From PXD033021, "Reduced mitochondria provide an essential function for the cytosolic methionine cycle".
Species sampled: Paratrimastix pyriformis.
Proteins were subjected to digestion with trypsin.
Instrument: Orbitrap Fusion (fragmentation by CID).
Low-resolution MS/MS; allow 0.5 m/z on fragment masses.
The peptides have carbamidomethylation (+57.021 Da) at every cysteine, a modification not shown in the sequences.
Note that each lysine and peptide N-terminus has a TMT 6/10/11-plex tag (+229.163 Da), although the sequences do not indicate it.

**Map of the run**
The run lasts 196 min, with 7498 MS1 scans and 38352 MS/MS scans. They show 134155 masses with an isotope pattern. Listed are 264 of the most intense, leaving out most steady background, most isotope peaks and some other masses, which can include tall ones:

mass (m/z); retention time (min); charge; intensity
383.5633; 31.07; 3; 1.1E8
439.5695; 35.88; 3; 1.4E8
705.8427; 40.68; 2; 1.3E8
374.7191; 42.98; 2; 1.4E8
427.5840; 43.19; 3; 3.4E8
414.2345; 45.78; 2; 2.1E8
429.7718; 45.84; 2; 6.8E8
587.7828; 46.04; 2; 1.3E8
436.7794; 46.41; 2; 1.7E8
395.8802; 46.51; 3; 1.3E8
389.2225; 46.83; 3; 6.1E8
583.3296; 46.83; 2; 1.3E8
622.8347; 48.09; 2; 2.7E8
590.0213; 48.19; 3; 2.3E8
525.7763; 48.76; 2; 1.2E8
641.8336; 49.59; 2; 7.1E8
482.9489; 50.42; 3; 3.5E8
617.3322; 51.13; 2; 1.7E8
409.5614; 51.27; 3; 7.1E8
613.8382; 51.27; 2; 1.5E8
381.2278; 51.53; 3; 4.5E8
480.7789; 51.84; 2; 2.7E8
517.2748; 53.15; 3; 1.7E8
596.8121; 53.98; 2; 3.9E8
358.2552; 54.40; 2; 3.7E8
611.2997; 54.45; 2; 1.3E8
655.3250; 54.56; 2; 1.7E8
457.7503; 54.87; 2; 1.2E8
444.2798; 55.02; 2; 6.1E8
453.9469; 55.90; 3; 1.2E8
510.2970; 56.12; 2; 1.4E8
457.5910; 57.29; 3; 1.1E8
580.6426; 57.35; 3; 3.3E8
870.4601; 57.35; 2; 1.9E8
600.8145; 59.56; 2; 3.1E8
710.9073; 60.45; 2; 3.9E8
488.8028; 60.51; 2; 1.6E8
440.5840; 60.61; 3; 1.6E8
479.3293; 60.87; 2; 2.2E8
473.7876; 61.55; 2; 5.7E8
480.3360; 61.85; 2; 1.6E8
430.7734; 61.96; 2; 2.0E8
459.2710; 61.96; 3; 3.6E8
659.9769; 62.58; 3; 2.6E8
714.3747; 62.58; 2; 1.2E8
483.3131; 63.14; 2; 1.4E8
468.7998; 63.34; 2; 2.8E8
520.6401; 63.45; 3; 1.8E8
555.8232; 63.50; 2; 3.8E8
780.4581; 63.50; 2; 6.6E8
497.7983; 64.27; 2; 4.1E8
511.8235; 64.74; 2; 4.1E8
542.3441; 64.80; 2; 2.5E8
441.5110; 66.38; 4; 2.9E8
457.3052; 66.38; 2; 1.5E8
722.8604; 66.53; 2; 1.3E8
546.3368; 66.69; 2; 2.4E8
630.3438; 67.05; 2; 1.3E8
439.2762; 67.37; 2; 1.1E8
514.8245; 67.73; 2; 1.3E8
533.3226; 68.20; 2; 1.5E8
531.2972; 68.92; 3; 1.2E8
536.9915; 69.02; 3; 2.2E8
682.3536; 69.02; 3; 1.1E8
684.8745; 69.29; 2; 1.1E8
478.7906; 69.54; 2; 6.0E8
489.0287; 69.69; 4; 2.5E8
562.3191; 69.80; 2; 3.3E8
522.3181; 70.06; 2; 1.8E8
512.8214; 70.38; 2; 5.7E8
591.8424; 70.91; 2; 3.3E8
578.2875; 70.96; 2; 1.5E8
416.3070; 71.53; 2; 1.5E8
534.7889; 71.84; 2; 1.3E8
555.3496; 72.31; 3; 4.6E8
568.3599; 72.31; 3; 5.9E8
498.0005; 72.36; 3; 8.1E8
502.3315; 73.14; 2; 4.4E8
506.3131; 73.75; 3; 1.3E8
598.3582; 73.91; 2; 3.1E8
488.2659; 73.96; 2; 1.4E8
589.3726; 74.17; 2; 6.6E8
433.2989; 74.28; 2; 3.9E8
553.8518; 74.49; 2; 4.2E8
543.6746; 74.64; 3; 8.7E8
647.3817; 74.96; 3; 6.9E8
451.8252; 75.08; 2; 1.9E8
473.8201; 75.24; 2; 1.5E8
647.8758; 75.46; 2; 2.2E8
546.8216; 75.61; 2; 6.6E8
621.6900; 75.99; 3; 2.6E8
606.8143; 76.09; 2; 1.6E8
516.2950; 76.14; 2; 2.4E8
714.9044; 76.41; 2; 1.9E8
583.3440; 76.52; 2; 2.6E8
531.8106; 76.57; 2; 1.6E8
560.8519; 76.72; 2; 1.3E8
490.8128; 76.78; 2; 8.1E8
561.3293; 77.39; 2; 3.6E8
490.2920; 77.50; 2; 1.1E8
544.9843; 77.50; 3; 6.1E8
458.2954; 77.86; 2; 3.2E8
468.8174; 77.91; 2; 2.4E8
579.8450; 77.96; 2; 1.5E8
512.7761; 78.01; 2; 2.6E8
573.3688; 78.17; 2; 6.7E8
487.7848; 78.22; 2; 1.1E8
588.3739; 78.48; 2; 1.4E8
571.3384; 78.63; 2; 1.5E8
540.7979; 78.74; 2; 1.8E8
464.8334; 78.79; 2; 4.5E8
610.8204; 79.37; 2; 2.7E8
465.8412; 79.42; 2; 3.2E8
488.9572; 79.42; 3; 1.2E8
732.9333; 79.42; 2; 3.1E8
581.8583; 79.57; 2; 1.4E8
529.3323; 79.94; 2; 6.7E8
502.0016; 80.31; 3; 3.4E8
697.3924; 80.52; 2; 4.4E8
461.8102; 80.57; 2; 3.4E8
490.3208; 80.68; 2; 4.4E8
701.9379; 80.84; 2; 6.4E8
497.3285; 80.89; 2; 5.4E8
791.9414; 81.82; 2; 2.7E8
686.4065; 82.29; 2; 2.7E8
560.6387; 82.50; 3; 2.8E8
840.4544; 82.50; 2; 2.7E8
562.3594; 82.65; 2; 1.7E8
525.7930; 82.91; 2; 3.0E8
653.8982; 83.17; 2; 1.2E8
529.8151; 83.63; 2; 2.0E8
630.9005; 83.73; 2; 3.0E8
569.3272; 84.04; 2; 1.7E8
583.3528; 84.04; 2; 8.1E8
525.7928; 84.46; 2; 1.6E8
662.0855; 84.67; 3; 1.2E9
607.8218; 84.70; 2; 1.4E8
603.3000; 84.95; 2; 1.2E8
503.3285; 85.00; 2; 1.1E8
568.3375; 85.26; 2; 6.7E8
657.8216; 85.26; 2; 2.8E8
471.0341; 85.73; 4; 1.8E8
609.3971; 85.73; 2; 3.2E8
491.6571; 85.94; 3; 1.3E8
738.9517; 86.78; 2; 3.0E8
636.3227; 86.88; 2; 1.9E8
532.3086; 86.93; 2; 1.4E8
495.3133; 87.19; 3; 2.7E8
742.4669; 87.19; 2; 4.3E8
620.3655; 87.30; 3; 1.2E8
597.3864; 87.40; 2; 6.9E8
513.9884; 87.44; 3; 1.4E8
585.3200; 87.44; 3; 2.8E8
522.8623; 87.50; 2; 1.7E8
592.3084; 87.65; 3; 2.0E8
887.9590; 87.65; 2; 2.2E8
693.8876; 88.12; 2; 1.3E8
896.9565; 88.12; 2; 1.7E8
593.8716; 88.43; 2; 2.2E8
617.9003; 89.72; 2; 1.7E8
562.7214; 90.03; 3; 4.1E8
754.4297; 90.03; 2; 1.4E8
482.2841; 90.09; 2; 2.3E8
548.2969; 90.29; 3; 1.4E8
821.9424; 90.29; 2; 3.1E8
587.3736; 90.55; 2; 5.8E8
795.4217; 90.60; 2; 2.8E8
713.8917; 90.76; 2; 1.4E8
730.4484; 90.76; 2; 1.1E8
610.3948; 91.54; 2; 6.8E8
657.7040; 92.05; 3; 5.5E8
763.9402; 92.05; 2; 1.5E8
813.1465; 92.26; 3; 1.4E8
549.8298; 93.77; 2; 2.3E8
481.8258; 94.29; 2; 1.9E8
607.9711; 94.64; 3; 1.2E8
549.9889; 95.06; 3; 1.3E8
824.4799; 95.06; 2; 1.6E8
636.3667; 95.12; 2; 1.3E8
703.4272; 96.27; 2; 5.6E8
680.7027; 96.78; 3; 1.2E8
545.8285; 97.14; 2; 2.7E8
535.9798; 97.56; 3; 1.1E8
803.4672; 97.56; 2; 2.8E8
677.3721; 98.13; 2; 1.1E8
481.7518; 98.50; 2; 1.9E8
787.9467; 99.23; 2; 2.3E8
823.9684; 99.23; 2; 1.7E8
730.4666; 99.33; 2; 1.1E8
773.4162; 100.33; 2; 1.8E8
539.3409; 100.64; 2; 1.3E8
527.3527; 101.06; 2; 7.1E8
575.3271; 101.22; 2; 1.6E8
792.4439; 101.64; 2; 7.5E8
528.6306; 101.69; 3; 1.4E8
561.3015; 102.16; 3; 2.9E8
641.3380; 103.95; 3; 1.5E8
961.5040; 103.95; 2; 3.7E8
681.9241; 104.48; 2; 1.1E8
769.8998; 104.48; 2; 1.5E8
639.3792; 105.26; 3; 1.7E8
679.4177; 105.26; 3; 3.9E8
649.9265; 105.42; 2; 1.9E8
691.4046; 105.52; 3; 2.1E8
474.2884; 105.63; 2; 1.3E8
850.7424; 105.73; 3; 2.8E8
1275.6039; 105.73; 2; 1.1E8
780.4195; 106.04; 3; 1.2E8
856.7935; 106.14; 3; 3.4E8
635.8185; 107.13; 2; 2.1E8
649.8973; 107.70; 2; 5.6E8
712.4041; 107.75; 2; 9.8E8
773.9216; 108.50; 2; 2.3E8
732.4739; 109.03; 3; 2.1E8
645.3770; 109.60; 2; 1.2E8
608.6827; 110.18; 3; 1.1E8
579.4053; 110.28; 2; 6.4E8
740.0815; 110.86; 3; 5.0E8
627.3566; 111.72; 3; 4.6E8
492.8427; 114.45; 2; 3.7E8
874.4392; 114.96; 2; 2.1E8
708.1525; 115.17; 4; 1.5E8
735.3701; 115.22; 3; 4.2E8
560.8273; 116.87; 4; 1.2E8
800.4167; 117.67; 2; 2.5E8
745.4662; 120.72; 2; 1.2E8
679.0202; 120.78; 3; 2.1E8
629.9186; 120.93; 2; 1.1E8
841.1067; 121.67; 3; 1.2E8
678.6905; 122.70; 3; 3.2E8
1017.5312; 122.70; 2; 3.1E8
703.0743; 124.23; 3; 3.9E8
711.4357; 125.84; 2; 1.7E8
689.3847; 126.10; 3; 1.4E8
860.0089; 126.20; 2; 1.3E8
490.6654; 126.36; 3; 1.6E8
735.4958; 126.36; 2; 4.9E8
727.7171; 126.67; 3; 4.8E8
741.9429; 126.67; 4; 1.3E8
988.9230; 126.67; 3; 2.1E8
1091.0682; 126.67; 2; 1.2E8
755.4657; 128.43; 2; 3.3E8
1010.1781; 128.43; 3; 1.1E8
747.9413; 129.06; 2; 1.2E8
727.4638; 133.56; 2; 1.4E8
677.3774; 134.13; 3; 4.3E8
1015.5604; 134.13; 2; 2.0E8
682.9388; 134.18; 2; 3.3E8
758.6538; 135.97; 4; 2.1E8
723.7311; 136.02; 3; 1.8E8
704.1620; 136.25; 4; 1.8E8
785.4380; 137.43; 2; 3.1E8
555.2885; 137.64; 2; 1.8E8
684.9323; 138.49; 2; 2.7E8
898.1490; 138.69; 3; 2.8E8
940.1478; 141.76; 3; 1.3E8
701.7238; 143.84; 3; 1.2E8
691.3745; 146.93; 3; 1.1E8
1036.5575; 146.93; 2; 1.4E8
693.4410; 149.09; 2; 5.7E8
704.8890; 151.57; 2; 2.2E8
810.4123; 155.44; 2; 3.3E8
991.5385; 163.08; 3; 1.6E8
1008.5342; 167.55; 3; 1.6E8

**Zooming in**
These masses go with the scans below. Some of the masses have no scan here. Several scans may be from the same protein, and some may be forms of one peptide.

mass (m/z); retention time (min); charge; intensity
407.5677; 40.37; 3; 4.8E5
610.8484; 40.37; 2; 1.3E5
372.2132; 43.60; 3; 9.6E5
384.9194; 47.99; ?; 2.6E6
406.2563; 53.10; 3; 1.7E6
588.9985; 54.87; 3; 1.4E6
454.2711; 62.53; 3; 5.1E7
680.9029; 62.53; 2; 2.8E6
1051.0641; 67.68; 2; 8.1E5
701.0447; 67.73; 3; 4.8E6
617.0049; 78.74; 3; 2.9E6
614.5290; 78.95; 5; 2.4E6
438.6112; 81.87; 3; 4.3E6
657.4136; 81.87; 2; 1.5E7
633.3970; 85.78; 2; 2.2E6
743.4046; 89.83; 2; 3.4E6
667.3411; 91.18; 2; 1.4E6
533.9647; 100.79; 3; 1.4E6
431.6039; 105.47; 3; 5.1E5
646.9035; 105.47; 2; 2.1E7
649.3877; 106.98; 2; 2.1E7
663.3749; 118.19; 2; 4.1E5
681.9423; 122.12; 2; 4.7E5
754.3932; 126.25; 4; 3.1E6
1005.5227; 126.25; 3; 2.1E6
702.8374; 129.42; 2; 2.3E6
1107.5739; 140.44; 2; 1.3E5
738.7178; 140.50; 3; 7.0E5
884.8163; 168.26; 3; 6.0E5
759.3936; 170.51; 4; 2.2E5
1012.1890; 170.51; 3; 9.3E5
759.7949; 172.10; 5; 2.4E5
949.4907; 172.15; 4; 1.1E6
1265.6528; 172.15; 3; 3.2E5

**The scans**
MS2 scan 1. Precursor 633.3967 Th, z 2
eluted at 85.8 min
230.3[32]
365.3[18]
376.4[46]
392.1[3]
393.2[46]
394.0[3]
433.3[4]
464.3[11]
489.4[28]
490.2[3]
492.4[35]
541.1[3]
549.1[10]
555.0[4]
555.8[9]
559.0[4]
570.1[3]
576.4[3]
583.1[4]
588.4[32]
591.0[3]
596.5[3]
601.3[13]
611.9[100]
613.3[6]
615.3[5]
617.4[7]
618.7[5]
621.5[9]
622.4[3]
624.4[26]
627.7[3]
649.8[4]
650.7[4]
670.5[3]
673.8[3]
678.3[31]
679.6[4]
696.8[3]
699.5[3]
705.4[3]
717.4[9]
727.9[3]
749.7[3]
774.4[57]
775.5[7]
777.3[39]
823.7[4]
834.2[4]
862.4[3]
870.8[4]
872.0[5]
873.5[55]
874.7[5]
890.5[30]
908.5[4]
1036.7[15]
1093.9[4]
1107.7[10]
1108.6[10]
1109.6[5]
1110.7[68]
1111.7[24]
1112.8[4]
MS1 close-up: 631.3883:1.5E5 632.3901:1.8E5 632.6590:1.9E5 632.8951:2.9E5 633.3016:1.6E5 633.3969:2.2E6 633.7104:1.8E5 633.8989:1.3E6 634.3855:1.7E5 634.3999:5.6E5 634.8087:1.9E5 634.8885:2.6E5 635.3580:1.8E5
Assignments: y1 (376.4), y2 (489.4), y3 (588.4), y4 (717.4), y5 (774.4), y6 (873.5), b1 (393.2), b2 (492.4), b3 (549.1), b4 (678.3), b5 (777.3), b6 (890.5), y4-H2O (699.5), a1 (365.3), a2 (464.3), parent-H2O^2 (624.4), y2+i (490.2), y5+i (775.5), y6+i (874.7)
Peptide: YVGEVIK (very high)

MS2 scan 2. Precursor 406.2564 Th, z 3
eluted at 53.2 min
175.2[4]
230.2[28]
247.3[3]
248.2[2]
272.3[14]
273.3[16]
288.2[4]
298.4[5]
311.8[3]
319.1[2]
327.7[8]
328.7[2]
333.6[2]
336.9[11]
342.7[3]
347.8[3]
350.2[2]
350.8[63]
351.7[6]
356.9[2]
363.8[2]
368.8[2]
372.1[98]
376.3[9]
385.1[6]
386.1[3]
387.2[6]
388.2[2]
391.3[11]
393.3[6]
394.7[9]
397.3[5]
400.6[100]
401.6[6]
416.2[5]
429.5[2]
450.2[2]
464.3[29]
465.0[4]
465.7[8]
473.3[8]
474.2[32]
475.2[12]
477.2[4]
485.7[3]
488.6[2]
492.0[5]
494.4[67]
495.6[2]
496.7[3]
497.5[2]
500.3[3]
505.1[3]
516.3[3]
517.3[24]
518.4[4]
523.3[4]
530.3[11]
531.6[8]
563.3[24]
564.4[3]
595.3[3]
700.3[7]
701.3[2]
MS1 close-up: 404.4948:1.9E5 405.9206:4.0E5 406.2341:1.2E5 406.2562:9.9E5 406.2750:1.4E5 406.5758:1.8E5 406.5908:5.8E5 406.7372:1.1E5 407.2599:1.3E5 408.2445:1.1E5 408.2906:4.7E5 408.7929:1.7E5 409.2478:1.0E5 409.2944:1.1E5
Assignments: none
Peptide: unknown

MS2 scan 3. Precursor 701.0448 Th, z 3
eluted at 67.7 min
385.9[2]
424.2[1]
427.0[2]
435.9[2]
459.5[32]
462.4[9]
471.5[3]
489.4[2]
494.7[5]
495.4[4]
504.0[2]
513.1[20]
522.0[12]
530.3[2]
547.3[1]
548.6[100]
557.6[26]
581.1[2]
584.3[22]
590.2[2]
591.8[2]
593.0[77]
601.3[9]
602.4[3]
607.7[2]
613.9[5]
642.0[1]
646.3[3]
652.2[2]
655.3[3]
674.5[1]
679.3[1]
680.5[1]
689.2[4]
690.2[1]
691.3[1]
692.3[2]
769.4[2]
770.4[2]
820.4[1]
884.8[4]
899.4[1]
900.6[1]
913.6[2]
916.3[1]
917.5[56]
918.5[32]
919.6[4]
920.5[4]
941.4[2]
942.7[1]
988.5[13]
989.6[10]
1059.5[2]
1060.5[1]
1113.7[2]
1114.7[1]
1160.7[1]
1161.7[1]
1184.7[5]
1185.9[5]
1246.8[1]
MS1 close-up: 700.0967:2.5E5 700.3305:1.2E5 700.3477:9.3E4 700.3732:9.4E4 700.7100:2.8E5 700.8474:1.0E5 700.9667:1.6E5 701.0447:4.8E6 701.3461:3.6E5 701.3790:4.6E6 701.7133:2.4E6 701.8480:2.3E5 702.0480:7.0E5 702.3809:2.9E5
Assignments: y6 (917.5), y7 (988.5), y7^2 (494.7), y9^2 (581.1), b4 (530.3), b5 (601.3), b9^2 (471.5), b10^2 (522.0), b11 (1113.7), b11^2 (557.6), b12 (1184.7), b12^2 (593.0), b15^2 (884.8), b16^2 (920.5), b9-H2O^2 (462.4), b10-H2O^2 (513.1), b11-H2O^2 (548.6), y6^2 or b3 (459.5), b5+i (602.4), y6+i (918.5), y7+i (989.6), b11+i (1114.7)
Peptide: ATGAAPATATAAPEKADE (very high)

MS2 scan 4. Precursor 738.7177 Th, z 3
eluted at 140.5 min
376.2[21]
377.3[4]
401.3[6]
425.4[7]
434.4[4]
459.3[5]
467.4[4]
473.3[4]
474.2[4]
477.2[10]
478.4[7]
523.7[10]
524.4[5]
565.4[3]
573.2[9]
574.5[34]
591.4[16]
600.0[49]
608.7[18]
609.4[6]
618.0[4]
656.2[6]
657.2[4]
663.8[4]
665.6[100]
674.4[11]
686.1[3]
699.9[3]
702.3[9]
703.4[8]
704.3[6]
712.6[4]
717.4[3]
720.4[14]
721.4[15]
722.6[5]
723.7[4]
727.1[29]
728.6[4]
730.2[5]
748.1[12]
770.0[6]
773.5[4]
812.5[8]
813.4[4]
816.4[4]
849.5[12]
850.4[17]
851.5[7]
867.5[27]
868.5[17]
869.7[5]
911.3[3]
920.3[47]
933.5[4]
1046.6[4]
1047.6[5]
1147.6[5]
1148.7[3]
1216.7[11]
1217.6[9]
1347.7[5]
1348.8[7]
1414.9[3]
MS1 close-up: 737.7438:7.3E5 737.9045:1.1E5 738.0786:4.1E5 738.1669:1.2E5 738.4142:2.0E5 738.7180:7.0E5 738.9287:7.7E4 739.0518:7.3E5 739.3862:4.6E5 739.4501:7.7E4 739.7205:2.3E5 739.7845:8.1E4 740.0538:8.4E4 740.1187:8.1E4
Assignments: y1 (376.2), y2 (477.2), y3 (591.4), y4 (720.4), y5 (867.5), y10^2 (721.4), b5 (773.5), b6 (933.5), b7 (1046.6), b7^2 (523.7), b8 (1147.6), b8^2 (574.5), b9^2 (618.0), b10 (1347.7), b10^2 (674.4), b11^2 (748.1), b12^2 (812.5), b14^2 (920.3), y2-H2O (459.3), y4-H2O (702.3), y5-H2O (849.5), y5-NH3 (850.4), b8-H2O^2 (565.4), b10-H2O^2 (665.6), y1+i (377.3), y5-NH3+i (851.5), y5+i (868.5), b8+i (1148.7)
Peptide: DLADECLTSIFENTK (very high)

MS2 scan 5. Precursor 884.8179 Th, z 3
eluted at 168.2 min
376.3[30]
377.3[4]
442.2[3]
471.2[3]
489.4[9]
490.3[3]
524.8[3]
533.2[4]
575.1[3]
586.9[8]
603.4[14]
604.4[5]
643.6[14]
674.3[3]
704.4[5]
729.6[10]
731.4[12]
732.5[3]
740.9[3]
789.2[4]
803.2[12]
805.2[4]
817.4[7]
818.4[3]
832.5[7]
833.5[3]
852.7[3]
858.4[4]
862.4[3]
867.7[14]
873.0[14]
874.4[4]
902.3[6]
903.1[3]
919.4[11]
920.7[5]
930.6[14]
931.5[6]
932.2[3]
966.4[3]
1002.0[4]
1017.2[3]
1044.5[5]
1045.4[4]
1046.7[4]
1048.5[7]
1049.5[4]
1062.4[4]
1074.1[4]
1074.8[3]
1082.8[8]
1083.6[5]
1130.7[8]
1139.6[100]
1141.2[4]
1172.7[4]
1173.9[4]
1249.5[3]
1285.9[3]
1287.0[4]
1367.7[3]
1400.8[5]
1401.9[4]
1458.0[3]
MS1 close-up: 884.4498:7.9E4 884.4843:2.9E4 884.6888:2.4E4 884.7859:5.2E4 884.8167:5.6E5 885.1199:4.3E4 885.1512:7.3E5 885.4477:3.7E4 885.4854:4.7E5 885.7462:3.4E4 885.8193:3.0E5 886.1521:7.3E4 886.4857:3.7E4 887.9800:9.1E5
Assignments: y1 (376.3), y2 (489.4), y3 (603.4), y4 (731.4), y5 (832.5), y6 (919.4), y7 (1048.5), y10 (1367.7), y11^2 (740.9), y12^2 (805.2), b4 (704.4), b5 (817.4), b6 (930.6), b7 (1044.5), b8 (1172.7), b8^2 (586.9), b9 (1285.9), b9^2 (643.6), b10 (1400.8), b11^2 (729.6), b12^2 (803.2), b13^2 (867.7), y1+i (377.3), y2+i (490.3), y3+i (604.4), y4+i (732.5), b5+i (818.4), y5+i (833.5), b6+i (931.5), b7+i (1045.4), y7+i (1049.5), b10+i (1401.9)
Peptide: TMLELLNQLDGFESTQNIK (very high)

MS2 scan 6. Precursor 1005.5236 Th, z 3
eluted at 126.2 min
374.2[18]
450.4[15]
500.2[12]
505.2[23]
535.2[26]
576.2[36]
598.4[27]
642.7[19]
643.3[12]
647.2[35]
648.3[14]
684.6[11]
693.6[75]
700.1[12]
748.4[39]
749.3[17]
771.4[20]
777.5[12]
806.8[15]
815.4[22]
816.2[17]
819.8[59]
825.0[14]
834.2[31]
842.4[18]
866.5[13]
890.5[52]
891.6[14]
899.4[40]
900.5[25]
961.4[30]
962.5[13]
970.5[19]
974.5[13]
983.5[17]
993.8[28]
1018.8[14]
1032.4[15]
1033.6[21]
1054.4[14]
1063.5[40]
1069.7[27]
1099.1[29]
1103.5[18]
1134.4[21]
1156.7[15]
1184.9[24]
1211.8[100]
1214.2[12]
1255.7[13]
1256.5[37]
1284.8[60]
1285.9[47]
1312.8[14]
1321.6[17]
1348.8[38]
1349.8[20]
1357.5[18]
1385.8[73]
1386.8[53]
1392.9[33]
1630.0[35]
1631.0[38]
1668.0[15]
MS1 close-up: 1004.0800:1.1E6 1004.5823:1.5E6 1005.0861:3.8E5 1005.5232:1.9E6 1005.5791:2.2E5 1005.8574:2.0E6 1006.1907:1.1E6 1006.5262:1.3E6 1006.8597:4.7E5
Assignments: y4 (374.2), y5 (505.2), y6 (576.2), y7 (647.2), y8 (748.4), y10 (890.5), y11 (961.4), y12 (1032.4), y13 (1103.5), y16 (1348.8), y19 (1630.0), y19^2 (815.4), b6 (771.4), b7 (842.4), b8 (899.4), b10 (1069.7), b11 (1156.7), b13 (1284.8), b14 (1385.8), b14^2 (693.6), b16^2 (777.5), b17^2 (834.2), b23^2 (1063.5), b24^2 (1099.1), b25^2 (1134.4), b28^2 (1255.7), b29^2 (1321.6), b17-H2O^2 (825.0), b22-H2O^2 (1018.8), b23-H2O^2 (1054.4), a9 (970.5), b3 or b9^2 (500.2), b26^2 or y29-H2O^2 (1184.9), y7+i (648.3), y8+i (749.3), y10+i (891.6), b8+i (900.5), y11+i (962.5), b13+i (1285.9), y16+i (1349.8), b14+i (1386.8), y19+i (1631.0)
Peptide: QAAEAAAGVASGATPAIGTSAAAAATAAMAAGR (very high)

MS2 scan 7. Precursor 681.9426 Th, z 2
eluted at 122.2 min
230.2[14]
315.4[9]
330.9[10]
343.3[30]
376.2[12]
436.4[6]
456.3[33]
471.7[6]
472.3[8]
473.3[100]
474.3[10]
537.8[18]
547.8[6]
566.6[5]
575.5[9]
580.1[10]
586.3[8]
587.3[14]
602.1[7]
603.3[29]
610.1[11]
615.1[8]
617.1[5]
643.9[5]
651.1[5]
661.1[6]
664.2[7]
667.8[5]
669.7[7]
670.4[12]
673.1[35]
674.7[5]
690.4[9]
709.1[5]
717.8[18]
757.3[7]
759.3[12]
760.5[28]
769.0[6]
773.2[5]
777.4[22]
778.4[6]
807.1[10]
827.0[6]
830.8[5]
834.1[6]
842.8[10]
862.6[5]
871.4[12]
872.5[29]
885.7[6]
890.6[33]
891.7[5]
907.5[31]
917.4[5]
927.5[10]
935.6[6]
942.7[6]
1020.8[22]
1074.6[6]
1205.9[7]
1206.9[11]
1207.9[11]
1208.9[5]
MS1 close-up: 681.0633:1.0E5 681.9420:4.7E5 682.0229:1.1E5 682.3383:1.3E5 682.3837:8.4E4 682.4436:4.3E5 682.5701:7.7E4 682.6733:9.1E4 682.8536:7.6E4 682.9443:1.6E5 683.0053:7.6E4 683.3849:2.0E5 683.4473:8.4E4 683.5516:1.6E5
Assignments: y1 (376.2), y2 (473.3), y3 (586.3), y5 (760.5), y6 (907.5), y7 (1020.8), b1 (343.3), b2 (456.3), b3 (603.3), b4 (690.4), b5 (777.4), b6 (890.6), b6-H2O (872.5), a1 (315.4), a3 (575.5), a6 (862.6), parent-H2O^2 (673.1), y2+i (474.3), b5+i (778.4), b6+i (891.7)
Peptide: LLFSSIPK (very high)

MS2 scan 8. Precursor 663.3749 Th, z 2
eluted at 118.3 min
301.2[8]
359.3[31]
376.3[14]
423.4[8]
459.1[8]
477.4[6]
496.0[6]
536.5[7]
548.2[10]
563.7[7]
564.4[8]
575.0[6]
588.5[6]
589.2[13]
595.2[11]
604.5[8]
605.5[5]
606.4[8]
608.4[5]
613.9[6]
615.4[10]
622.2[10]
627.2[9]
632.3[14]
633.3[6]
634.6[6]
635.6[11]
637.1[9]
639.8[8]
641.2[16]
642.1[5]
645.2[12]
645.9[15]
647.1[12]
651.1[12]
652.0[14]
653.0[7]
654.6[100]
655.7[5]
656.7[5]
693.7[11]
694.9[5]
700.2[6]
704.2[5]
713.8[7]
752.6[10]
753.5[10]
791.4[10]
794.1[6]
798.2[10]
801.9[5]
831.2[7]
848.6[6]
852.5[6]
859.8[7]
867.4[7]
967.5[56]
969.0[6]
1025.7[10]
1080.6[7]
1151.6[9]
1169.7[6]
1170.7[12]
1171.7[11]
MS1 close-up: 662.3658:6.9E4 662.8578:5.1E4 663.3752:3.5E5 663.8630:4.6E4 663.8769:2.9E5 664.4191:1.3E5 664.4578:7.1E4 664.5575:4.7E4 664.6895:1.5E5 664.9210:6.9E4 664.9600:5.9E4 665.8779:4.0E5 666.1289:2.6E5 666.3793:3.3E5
Assignments: y3 (359.3), y7 (867.4), y9 (1025.7), b1 (301.2), b3 (459.1), b4 (606.4), b5 (753.5), b6 (852.5), b7 (967.5), b8 (1080.6), b9 (1151.6), b4-H2O (588.5), parent-H2O^2 (654.6)
Peptide: AGTFFVDLAR (very high)

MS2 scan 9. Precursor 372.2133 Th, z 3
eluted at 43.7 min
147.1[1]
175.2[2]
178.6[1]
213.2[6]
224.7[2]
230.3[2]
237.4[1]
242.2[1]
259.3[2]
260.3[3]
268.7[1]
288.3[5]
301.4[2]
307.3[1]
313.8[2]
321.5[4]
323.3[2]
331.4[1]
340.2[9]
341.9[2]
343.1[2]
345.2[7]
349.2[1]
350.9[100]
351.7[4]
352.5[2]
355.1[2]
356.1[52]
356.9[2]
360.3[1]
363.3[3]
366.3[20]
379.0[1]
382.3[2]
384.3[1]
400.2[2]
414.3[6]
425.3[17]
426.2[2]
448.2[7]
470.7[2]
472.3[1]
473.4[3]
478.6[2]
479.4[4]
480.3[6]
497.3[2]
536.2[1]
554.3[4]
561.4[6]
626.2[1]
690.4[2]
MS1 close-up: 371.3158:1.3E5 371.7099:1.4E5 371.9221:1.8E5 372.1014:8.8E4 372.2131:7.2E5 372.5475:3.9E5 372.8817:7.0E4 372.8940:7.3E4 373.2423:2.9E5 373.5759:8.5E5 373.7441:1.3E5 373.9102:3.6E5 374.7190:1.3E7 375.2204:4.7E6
Assignments: y1 (175.2), y2 (288.3), y3 (425.3), y3^2 (213.2), y4 (554.3), b2 (448.2), b3 (561.4), b5^2 (414.3), parent-H2O^3 (366.3), y3+i (426.2)
Peptide: AM(ox)LEHIR (very high)

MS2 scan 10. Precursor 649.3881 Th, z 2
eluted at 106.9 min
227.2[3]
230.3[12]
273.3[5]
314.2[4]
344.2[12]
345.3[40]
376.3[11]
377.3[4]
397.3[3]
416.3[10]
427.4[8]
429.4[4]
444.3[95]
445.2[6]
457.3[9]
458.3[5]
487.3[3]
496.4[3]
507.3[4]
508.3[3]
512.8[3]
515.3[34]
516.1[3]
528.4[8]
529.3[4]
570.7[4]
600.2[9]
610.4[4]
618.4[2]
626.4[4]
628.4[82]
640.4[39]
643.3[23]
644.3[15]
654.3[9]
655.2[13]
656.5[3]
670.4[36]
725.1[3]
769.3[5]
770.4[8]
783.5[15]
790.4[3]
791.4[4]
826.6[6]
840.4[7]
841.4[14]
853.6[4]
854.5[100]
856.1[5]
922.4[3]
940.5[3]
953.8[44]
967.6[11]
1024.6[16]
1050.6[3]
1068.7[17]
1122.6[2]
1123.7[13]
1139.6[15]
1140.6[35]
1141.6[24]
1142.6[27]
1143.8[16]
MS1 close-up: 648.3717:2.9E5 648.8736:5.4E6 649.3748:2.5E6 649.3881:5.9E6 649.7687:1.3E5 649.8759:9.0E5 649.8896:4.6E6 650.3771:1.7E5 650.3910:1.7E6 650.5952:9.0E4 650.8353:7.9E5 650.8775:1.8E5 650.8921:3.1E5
Assignments: y6 (670.4), y7 (783.5), y8 (854.5), y9 (953.8), b1 (345.3), b3 (515.3), b4 (628.4), b7 (967.6), b8 (1024.6), b9 (1123.7), y3-NH3 (314.2), b4-H2O (610.4), a2 (416.3), a3 (487.3), a6 (826.6), y4 or b2 (444.3), parent-H2O^2 (640.4), b3+i (516.1)
Peptide: DVALPELGVR (very high)

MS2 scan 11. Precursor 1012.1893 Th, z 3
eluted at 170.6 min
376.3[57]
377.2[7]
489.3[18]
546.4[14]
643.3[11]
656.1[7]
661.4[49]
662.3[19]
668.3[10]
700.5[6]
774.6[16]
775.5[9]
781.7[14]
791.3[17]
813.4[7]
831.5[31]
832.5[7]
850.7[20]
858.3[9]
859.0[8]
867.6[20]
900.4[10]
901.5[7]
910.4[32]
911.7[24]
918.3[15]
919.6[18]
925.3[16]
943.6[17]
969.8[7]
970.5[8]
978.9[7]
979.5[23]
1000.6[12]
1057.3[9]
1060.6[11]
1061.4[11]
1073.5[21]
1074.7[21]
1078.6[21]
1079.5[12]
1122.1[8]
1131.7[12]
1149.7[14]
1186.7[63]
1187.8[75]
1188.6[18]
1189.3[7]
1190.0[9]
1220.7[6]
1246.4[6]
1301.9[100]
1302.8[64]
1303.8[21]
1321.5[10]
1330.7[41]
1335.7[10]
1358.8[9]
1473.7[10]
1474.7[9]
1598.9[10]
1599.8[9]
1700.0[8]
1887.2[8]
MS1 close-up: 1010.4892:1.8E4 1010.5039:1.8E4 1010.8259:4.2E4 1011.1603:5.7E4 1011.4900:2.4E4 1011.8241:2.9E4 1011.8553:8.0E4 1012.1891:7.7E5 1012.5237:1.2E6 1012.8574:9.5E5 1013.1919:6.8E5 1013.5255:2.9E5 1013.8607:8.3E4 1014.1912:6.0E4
Assignments: y1 (376.3), y2 (489.3), y3 (546.4), y4 (661.4), y5 (774.6), y6 (831.5), y8 (1078.6), y9 (1149.7), y10 (1220.7), y11 (1335.7), y15^2 (867.6), y16^2 (925.3), b4 (668.3), b6 (910.4), b7 (1073.5), b8 (1186.7), b9 (1301.9), b12 (1598.9), b13 (1700.0), b13^2 (850.7), b15^2 (943.6), b16^2 (978.9), b20^2 (1187.8), y6-H2O (813.4), y8-H2O (1060.6), b19-H2O^2 (1122.1), y1+i (377.2), y4+i (662.3), y6+i (832.5), y8+i (1079.5), b9+i (1302.8), b12+i (1599.8)
Peptide: GYAFLEYLDPSLTDAACSGLN(deam)GIK (very high)

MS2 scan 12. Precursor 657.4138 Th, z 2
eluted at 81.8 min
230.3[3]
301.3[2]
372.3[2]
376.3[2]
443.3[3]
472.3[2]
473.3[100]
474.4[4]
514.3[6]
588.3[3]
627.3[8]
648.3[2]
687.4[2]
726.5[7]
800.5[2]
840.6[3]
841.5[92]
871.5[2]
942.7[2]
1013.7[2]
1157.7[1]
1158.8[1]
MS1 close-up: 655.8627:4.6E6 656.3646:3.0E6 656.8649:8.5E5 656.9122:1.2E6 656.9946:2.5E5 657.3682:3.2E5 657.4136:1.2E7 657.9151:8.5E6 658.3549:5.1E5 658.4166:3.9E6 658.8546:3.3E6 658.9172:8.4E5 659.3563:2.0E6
Assignments: y1 (376.3), y2 (473.3), y3 (588.3), y4 (687.4), y5 (800.5), y6 (871.5), b1 (301.3), b2 (372.3), b3 (443.3), b4 (514.3), b5 (627.3), b6 (726.5), b7 (841.5), y2+i (474.4)
Peptide: AAAALVDPK (very high)

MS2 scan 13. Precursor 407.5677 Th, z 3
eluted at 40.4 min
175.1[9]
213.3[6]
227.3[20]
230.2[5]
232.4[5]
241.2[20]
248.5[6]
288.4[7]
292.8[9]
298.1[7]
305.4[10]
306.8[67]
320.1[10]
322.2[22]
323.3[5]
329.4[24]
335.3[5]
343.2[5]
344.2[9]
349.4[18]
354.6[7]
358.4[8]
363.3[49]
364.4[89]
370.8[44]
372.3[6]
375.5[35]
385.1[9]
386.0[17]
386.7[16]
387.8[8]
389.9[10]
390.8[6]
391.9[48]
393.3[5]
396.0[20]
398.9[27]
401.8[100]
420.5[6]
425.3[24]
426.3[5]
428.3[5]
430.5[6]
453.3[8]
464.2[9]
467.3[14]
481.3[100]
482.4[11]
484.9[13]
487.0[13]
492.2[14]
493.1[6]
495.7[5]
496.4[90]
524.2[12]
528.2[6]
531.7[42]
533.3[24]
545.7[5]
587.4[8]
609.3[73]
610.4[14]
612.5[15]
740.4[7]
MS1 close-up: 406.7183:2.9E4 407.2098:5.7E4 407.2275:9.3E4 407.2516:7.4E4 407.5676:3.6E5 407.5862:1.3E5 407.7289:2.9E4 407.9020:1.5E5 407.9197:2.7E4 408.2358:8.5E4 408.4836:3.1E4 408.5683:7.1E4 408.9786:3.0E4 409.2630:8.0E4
Assignments: y1 (175.1), y2 (288.4), y3 (425.3), y4 (496.4), y5 (609.3), y5^2 (305.4), y6 (740.4), y6^2 (370.8), b1 (344.2), b2 (481.3), b2^2 (241.2), b3 (612.5), b3^2 (306.8), b4^2 (363.3), b5^2 (398.9), b6^2 (467.3), b7^2 (524.2), b2-NH3 (464.2), b5-H2O^2 (389.9), a2 (453.3), parent-H2O^3 (401.8), y3+i (426.3), b2+i (482.4), y5+i (610.4)
Peptide: NHMLAHLR (very high)

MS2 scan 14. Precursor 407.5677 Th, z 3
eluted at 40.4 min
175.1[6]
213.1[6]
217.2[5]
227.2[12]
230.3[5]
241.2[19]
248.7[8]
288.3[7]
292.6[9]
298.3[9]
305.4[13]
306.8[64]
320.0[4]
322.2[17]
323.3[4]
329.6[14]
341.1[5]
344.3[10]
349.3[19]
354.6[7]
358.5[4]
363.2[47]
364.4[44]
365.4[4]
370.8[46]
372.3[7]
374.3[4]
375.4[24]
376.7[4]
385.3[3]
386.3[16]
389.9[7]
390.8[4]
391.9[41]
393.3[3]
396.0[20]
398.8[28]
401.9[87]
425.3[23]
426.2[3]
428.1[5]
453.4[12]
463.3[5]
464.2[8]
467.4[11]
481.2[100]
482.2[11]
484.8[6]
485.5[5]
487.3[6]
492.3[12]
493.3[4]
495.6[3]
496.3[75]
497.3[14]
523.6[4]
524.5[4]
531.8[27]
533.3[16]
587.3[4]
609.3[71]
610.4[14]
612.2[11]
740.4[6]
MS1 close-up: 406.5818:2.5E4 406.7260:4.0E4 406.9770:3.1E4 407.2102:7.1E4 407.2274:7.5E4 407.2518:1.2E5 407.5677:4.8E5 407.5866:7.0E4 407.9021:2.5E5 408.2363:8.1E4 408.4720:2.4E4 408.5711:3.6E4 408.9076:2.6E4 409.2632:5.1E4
Same precursor as scan 13 and at about the same time. Recurring here: that scan's y1, y2, y3, y4, y5, y5^2, y6 and y6^2.
Assignments: y1 (175.1), y2 (288.3), y3 (425.3), y4 (496.3), y4^2 (248.7), y5 (609.3), y5^2 (305.4), y6 (740.4), y6^2 (370.8), b1 (344.3), b2 (481.2), b2^2 (241.2), b3 (612.2), b3^2 (306.8), b4^2 (363.2), b5^2 (398.8), b6^2 (467.4), b2-H2O (463.3), b2-NH3 (464.2), a2 (453.4), parent-H2O^3 (401.9), y3+i (426.2), b2+i (482.2), y4+i (497.3), y5+i (610.4)
Peptide: NHMLAHLR (very high)

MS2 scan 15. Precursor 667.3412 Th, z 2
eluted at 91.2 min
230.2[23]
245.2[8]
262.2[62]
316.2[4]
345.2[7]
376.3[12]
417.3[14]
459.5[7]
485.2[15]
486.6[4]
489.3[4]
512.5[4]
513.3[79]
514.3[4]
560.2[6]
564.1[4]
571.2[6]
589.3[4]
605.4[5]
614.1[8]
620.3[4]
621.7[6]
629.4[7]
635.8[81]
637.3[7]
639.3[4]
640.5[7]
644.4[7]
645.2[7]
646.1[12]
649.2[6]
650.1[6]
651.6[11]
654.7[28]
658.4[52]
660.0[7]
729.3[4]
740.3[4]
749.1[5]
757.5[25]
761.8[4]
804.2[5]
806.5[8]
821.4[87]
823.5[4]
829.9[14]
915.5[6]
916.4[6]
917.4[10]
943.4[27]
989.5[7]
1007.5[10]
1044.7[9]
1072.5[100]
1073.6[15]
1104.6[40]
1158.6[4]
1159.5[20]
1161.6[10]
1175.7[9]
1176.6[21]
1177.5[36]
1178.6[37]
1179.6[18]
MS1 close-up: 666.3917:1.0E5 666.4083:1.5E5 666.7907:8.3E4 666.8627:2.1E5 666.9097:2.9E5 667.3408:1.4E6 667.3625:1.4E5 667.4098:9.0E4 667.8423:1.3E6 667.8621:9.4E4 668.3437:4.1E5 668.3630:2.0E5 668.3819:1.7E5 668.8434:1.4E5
Assignments: y2 (262.2), y6 (821.4), y8 (1007.5), b3 (513.3), b5 (757.5), b6 (943.4), b7 (1072.5), b8 (1159.5), y2-NH3 (245.2), y4-NH3 (560.2), y8-H2O (989.5), a3 (485.2), a6 (915.5), parent-H2O^2 (658.4), b3+i (514.3), b7+i (1073.6)
Peptide: PGEPFWESR (very high)

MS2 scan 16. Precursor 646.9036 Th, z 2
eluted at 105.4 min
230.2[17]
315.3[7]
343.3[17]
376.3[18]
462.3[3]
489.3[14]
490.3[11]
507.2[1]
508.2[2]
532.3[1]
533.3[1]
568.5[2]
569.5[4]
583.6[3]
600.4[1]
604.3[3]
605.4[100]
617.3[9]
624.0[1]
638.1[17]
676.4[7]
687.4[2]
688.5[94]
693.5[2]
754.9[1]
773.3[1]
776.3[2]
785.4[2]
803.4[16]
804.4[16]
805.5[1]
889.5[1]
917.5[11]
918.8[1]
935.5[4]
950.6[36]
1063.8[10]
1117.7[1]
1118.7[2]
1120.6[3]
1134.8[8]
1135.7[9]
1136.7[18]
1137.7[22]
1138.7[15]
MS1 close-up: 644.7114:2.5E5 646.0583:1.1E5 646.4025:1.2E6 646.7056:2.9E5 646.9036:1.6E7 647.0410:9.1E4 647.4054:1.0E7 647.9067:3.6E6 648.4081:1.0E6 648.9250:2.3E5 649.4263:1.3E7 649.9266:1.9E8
Assignments: y1 (376.3), y2 (489.3), y3 (617.3), y4 (688.5), y5 (803.4), y6 (950.6), b1 (343.3), b2 (490.3), b3 (605.4), b4 (676.4), b6 (917.5), y5-H2O (785.4), a1 (315.3), a2 (462.3), parent-H2O^2 (638.1)
Peptide: LFDAQLK (very high)

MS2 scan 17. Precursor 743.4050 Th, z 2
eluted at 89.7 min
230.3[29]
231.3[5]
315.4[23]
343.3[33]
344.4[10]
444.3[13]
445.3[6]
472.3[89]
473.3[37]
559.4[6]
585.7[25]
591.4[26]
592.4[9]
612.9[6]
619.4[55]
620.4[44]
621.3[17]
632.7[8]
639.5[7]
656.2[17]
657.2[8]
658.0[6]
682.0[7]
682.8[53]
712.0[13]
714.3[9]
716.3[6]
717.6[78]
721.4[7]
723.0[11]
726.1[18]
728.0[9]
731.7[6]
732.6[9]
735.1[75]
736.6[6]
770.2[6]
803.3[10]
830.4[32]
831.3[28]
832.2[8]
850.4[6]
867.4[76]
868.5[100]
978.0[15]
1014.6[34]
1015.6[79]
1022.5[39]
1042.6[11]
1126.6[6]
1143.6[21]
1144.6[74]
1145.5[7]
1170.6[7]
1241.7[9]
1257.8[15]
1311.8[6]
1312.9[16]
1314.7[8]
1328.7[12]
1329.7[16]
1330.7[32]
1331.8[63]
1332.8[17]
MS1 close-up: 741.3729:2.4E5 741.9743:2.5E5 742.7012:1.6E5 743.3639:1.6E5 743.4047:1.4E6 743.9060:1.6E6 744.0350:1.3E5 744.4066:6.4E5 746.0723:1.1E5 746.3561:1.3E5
Assignments: y4 (445.3), y5 (559.4), y6 (656.2), y8 (867.4), y9 (1014.6), y10 (1143.6), b1 (343.3), b2 (472.3), b3 (619.4), b4 (716.3), b5 (830.4), b10 (1311.8), y6-NH3 (639.5), y8-NH3 (850.4), y10-NH3 (1126.6), a2 (444.3), a3 (591.4), b2+i (473.3), y6+i (657.2)
Peptide: IEFPNPNQAAR (very high)

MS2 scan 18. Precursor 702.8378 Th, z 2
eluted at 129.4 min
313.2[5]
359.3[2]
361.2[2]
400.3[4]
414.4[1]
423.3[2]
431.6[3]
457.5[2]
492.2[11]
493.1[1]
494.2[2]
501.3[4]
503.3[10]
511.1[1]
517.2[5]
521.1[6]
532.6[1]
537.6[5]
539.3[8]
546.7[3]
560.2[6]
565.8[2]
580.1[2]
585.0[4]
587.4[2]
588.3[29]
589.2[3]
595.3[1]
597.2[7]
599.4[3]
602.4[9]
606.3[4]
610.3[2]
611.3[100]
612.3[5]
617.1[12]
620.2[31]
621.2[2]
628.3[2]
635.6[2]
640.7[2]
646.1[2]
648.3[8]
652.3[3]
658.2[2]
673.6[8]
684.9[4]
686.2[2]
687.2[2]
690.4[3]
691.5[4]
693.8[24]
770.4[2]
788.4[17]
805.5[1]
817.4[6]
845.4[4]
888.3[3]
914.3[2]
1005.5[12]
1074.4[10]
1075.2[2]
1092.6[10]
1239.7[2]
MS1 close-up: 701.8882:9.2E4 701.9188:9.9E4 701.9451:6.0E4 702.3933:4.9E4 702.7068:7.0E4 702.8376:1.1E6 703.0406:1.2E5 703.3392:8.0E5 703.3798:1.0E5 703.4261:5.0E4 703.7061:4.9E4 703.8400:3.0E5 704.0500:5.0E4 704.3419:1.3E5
Assignments: y2 (313.2), y3 (400.3), y4 (560.2), y5 (617.1), y7 (817.4), y8 (888.3), b3 (517.2), b4 (588.3), b6 (788.4), b7 (845.4), b8 (1005.5), b9 (1092.6), b10 (1239.7), y5-H2O (599.4), y6-H2O (686.2), b6-H2O (770.4), b9-H2O (1074.4), parent-H2O^2 (693.8), b4+i (589.2), b9-H2O+i (1075.2)
Peptide: EGTALSGCSFF (very high)

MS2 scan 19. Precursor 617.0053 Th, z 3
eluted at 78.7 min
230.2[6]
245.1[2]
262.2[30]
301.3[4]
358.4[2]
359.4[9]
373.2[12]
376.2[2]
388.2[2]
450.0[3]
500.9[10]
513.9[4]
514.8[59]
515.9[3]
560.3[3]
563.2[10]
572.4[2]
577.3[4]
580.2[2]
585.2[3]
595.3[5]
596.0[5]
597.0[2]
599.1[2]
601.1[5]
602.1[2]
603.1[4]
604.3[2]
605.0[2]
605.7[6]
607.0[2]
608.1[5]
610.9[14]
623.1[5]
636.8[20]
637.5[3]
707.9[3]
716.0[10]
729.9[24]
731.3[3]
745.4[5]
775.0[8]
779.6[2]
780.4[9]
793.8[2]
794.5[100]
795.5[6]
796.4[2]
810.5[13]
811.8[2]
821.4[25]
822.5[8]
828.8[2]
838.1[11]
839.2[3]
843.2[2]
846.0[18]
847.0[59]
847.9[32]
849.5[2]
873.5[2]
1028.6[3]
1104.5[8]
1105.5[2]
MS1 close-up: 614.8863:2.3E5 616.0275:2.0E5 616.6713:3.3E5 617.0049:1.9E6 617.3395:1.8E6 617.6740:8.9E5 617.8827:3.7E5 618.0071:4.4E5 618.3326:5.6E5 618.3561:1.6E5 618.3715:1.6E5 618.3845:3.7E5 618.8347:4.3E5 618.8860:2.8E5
Against scan 15, this peptide measures about 515.33 Da heavier. Shared peaks include scan 15's y2 and y6. Moved by the same mass: that scan's b3 to 1028.6 (b6 here).
Assignments: y2 (262.2), y4 (577.3), y6 (821.4), y9 (1104.5), y10^2 (731.3), y11^2 (775.0), b1 (301.3), b3 (745.4), b6 (1028.6), b6^2 (514.8), b7^2 (563.2), b8^2 (636.8), b9^2 (729.9), b10^2 (794.5), b11^2 (838.1), y4-NH3 (560.3), y3-H2O or b3^2 (373.2), y6+i (822.5), y9+i (1105.5)
Peptide: ASKPGEPFWESR (very high)

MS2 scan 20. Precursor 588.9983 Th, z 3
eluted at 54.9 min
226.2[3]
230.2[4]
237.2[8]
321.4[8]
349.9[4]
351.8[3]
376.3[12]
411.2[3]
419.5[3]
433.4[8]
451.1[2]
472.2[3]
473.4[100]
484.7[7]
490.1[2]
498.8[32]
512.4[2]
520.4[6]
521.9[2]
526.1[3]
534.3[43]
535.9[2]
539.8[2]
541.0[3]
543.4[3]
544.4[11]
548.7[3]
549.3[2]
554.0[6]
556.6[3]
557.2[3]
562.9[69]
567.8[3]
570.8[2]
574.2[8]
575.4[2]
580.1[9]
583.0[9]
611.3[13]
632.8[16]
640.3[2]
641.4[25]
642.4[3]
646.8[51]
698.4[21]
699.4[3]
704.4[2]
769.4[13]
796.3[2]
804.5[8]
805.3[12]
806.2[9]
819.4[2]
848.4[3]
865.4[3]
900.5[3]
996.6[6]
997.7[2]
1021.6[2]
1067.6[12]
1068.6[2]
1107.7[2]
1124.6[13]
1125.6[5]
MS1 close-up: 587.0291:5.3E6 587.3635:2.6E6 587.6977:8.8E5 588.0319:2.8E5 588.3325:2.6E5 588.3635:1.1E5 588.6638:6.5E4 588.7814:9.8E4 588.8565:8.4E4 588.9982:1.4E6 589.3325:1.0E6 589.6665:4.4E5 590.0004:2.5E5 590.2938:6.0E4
Assignments: y1 (376.3), y2 (473.4), y2^2 (237.2), y3 (544.4), y4 (641.4), y4^2 (321.4), y5 (698.4), y5^2 (349.9), y6 (769.4), y7 (900.5), b4^2 (351.8), b5 (865.4), b5^2 (433.4), b6 (996.6), b6^2 (498.8), b7 (1067.6), b7^2 (534.3), b8 (1124.6), b8^2 (562.9), b9^2 (611.3), b10^2 (646.8), b5-NH3 (848.4), y4+i (642.4), y5+i (699.4), b6+i (997.7), b7+i (1068.6), b8+i (1125.6)
Peptide: RTNTYMAGPAPK (very high)

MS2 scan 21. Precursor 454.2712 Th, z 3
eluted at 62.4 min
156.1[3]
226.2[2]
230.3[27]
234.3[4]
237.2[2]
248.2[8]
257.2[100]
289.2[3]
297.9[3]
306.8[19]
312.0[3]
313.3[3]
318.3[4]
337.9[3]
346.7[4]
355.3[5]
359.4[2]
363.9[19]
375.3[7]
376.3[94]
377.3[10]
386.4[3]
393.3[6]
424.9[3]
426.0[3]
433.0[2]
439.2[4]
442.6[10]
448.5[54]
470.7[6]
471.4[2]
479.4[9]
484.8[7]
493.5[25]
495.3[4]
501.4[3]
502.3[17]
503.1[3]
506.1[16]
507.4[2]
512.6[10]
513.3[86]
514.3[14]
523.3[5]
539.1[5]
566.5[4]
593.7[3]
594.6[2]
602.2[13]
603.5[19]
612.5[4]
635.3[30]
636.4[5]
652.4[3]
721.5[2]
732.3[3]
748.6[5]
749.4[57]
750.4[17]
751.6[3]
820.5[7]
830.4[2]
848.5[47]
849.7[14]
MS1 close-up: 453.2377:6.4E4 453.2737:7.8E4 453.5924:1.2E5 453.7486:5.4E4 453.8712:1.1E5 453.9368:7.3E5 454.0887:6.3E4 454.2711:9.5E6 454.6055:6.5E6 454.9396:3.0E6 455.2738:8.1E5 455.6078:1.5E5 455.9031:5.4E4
Assignments: y1 (376.3), y2 (513.3), y2^2 (257.2), y3 (612.5), y3^2 (306.8), y4^2 (363.9), b1 (393.3), b3 (635.3), b4 (749.4), b4^2 (375.3), b5 (848.5), b6^2 (493.5), b5-H2O (830.4), parent-H2O^3 (448.5), y1+i (377.3), y2+i (514.3), b3+i (636.4), b4+i (750.4), b5+i (849.7)
Peptide: YLENVHK (very high)

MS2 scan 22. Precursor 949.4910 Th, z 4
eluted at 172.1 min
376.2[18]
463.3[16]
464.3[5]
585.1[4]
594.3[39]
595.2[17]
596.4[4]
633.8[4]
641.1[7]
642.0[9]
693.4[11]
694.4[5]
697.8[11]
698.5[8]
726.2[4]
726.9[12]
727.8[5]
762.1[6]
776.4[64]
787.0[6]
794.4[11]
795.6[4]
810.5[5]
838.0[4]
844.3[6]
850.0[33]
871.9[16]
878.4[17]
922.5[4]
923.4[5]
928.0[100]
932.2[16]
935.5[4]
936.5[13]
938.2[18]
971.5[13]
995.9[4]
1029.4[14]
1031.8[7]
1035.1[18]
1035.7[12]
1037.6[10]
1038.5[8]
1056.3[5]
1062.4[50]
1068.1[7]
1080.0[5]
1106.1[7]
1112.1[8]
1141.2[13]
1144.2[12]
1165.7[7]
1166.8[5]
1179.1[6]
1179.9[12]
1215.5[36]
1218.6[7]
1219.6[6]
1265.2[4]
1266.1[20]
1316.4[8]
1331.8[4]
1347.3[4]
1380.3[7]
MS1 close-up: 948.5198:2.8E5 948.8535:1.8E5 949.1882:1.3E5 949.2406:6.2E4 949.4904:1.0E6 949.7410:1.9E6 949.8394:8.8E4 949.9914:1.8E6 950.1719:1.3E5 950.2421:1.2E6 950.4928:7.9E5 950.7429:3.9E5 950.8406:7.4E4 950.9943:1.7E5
Assignments: y1 (376.2), y2 (463.3), y3 (594.3), y4 (693.4), y5 (794.4), y6 (922.5), y7 (1037.6), y8 (1165.7), y9^2 (633.8), y15^2 (928.0), b10^2 (697.8), b14^2 (878.4), b20^2 (1179.1), b22^2 (1265.2), b12^2 or y5-H2O (776.4), y2+i (464.3), y3+i (595.2), y4+i (694.4), y5+i (795.6), y7+i (1038.5), y8+i (1166.8)
Peptide: ETLDEITHILGVFGVSTDEAATTQDQTVMSK (very high)

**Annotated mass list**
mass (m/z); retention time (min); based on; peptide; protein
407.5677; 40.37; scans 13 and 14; NHMLAHLR; Phosphorylase superfamily protein (A0ABQ8UQ64)
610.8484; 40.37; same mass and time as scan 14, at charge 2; NHMLAHLR; Phosphorylase superfamily protein (A0ABQ8UQ64)
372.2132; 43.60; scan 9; AM(ox)LEHIR; cysteine--tRNA ligase (A0ABQ8UL42)
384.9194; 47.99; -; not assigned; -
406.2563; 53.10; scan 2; not assigned; -
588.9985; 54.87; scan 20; RTNTYMAGPAPK; cysteine--tRNA ligase (A0ABQ8UL42)
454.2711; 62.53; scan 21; YLENVHK; Phosphorylase superfamily protein (A0ABQ8UQ64)
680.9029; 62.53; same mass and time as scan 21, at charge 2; YLENVHK; Phosphorylase superfamily protein (A0ABQ8UQ64)
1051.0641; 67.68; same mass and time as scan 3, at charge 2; ATGAAPATATAAPEKADE; cysteine--tRNA ligase (A0ABQ8UL42)
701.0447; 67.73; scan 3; ATGAAPATATAAPEKADE; cysteine--tRNA ligase (A0ABQ8UL42)
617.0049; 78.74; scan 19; ASKPGEPFWESR; cysteine--tRNA ligase (A0ABQ8UL42)
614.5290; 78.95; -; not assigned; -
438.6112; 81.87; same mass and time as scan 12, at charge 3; AAAALVDPK; cysteine--tRNA ligase (A0ABQ8UL42)
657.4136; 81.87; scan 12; AAAALVDPK; cysteine--tRNA ligase (A0ABQ8UL42)
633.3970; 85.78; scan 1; YVGEVIK; 26S proteasome regulatory subunit 8 (A0ABQ8UED2)
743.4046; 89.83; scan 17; IEFPNPNQAAR; 26S proteasome regulatory subunit 8 (A0ABQ8UED2)
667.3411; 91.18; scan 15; PGEPFWESR; cysteine--tRNA ligase (A0ABQ8UL42)
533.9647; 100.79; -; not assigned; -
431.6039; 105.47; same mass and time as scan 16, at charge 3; LFDAQLK; cysteine--tRNA ligase (A0ABQ8UL42)
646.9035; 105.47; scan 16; LFDAQLK; cysteine--tRNA ligase (A0ABQ8UL42)
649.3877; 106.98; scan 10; DVALPELGVR; cysteine--tRNA ligase (A0ABQ8UL42)
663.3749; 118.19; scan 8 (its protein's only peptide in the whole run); AGTFFVDLAR; F-box domain-containing protein (A0ABQ8UM82) (rests on one peptide)
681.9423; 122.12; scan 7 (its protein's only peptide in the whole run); LLFSSIPK; MYND-type domain-containing protein (A0ABQ8US87) (rests on one peptide)
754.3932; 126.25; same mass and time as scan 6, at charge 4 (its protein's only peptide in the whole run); QAAEAAAGVASGATPAIGTSAAAAATAAMAAGR; Eukaryotic translation initiation factor (A0ABQ8UW51) (rests on one peptide)
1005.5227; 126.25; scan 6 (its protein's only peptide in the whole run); QAAEAAAGVASGATPAIGTSAAAAATAAMAAGR; Eukaryotic translation initiation factor (A0ABQ8UW51) (rests on one peptide)
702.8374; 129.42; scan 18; EGTALSGCSFF; Phosphorylase superfamily protein (A0ABQ8UQ64)
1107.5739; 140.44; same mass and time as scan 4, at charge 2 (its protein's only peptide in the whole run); DLADECLTSIFENTK; Uncharacterized protein (A0ABQ8URW2) (rests on one peptide)
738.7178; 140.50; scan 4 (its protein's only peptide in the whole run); DLADECLTSIFENTK; Uncharacterized protein (A0ABQ8URW2) (rests on one peptide)
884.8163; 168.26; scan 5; TMLELLNQLDGFESTQNIK; 26S proteasome regulatory subunit 8 (A0ABQ8UED2)
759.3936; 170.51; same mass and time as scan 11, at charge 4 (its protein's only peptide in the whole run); GYAFLEYLDPSLTDAACSGLN(deam)GIK; Splicing factor U2AF 50 kDa subunit (A0ABQ8UD87) (rests on one peptide)
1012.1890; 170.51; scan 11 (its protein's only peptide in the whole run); GYAFLEYLDPSLTDAACSGLN(deam)GIK; Splicing factor U2AF 50 kDa subunit (A0ABQ8UD87) (rests on one peptide)
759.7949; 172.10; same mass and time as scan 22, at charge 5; ETLDEITHILGVFGVSTDEAATTQDQTVMSK; cysteine--tRNA ligase (A0ABQ8UL42)
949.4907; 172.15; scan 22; ETLDEITHILGVFGVSTDEAATTQDQTVMSK; cysteine--tRNA ligase (A0ABQ8UL42)
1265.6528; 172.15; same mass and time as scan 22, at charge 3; ETLDEITHILGVFGVSTDEAATTQDQTVMSK; cysteine--tRNA ligase (A0ABQ8UL42)

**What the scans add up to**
- Scans 1, 5 and 17: 3 peptides of 26S proteasome regulatory subunit 8 (PAPYR_6865, A0ABQ8UED2). These scans cover residues 53-59, 253-271 and 296-306 of its 387 residues.
- Scans 3, 9, 10, 12, 15, 16, 19, 20 and 22: 9 peptides of cysteine--tRNA ligase (PAPYR_3991, A0ABQ8UL42). These scans cover residues 213-224, 448-466, 472-502, 539-548, 596-604, 643-649 and 654-671 of its 671 residues.
- Scans 13, 14, 18 and 21: 3 peptides of Phosphorylase superfamily protein (PAPYR_2358, A0ABQ8UQ64). These scans cover residues 47-53, 160-167 and 179-189 of its 299 residues.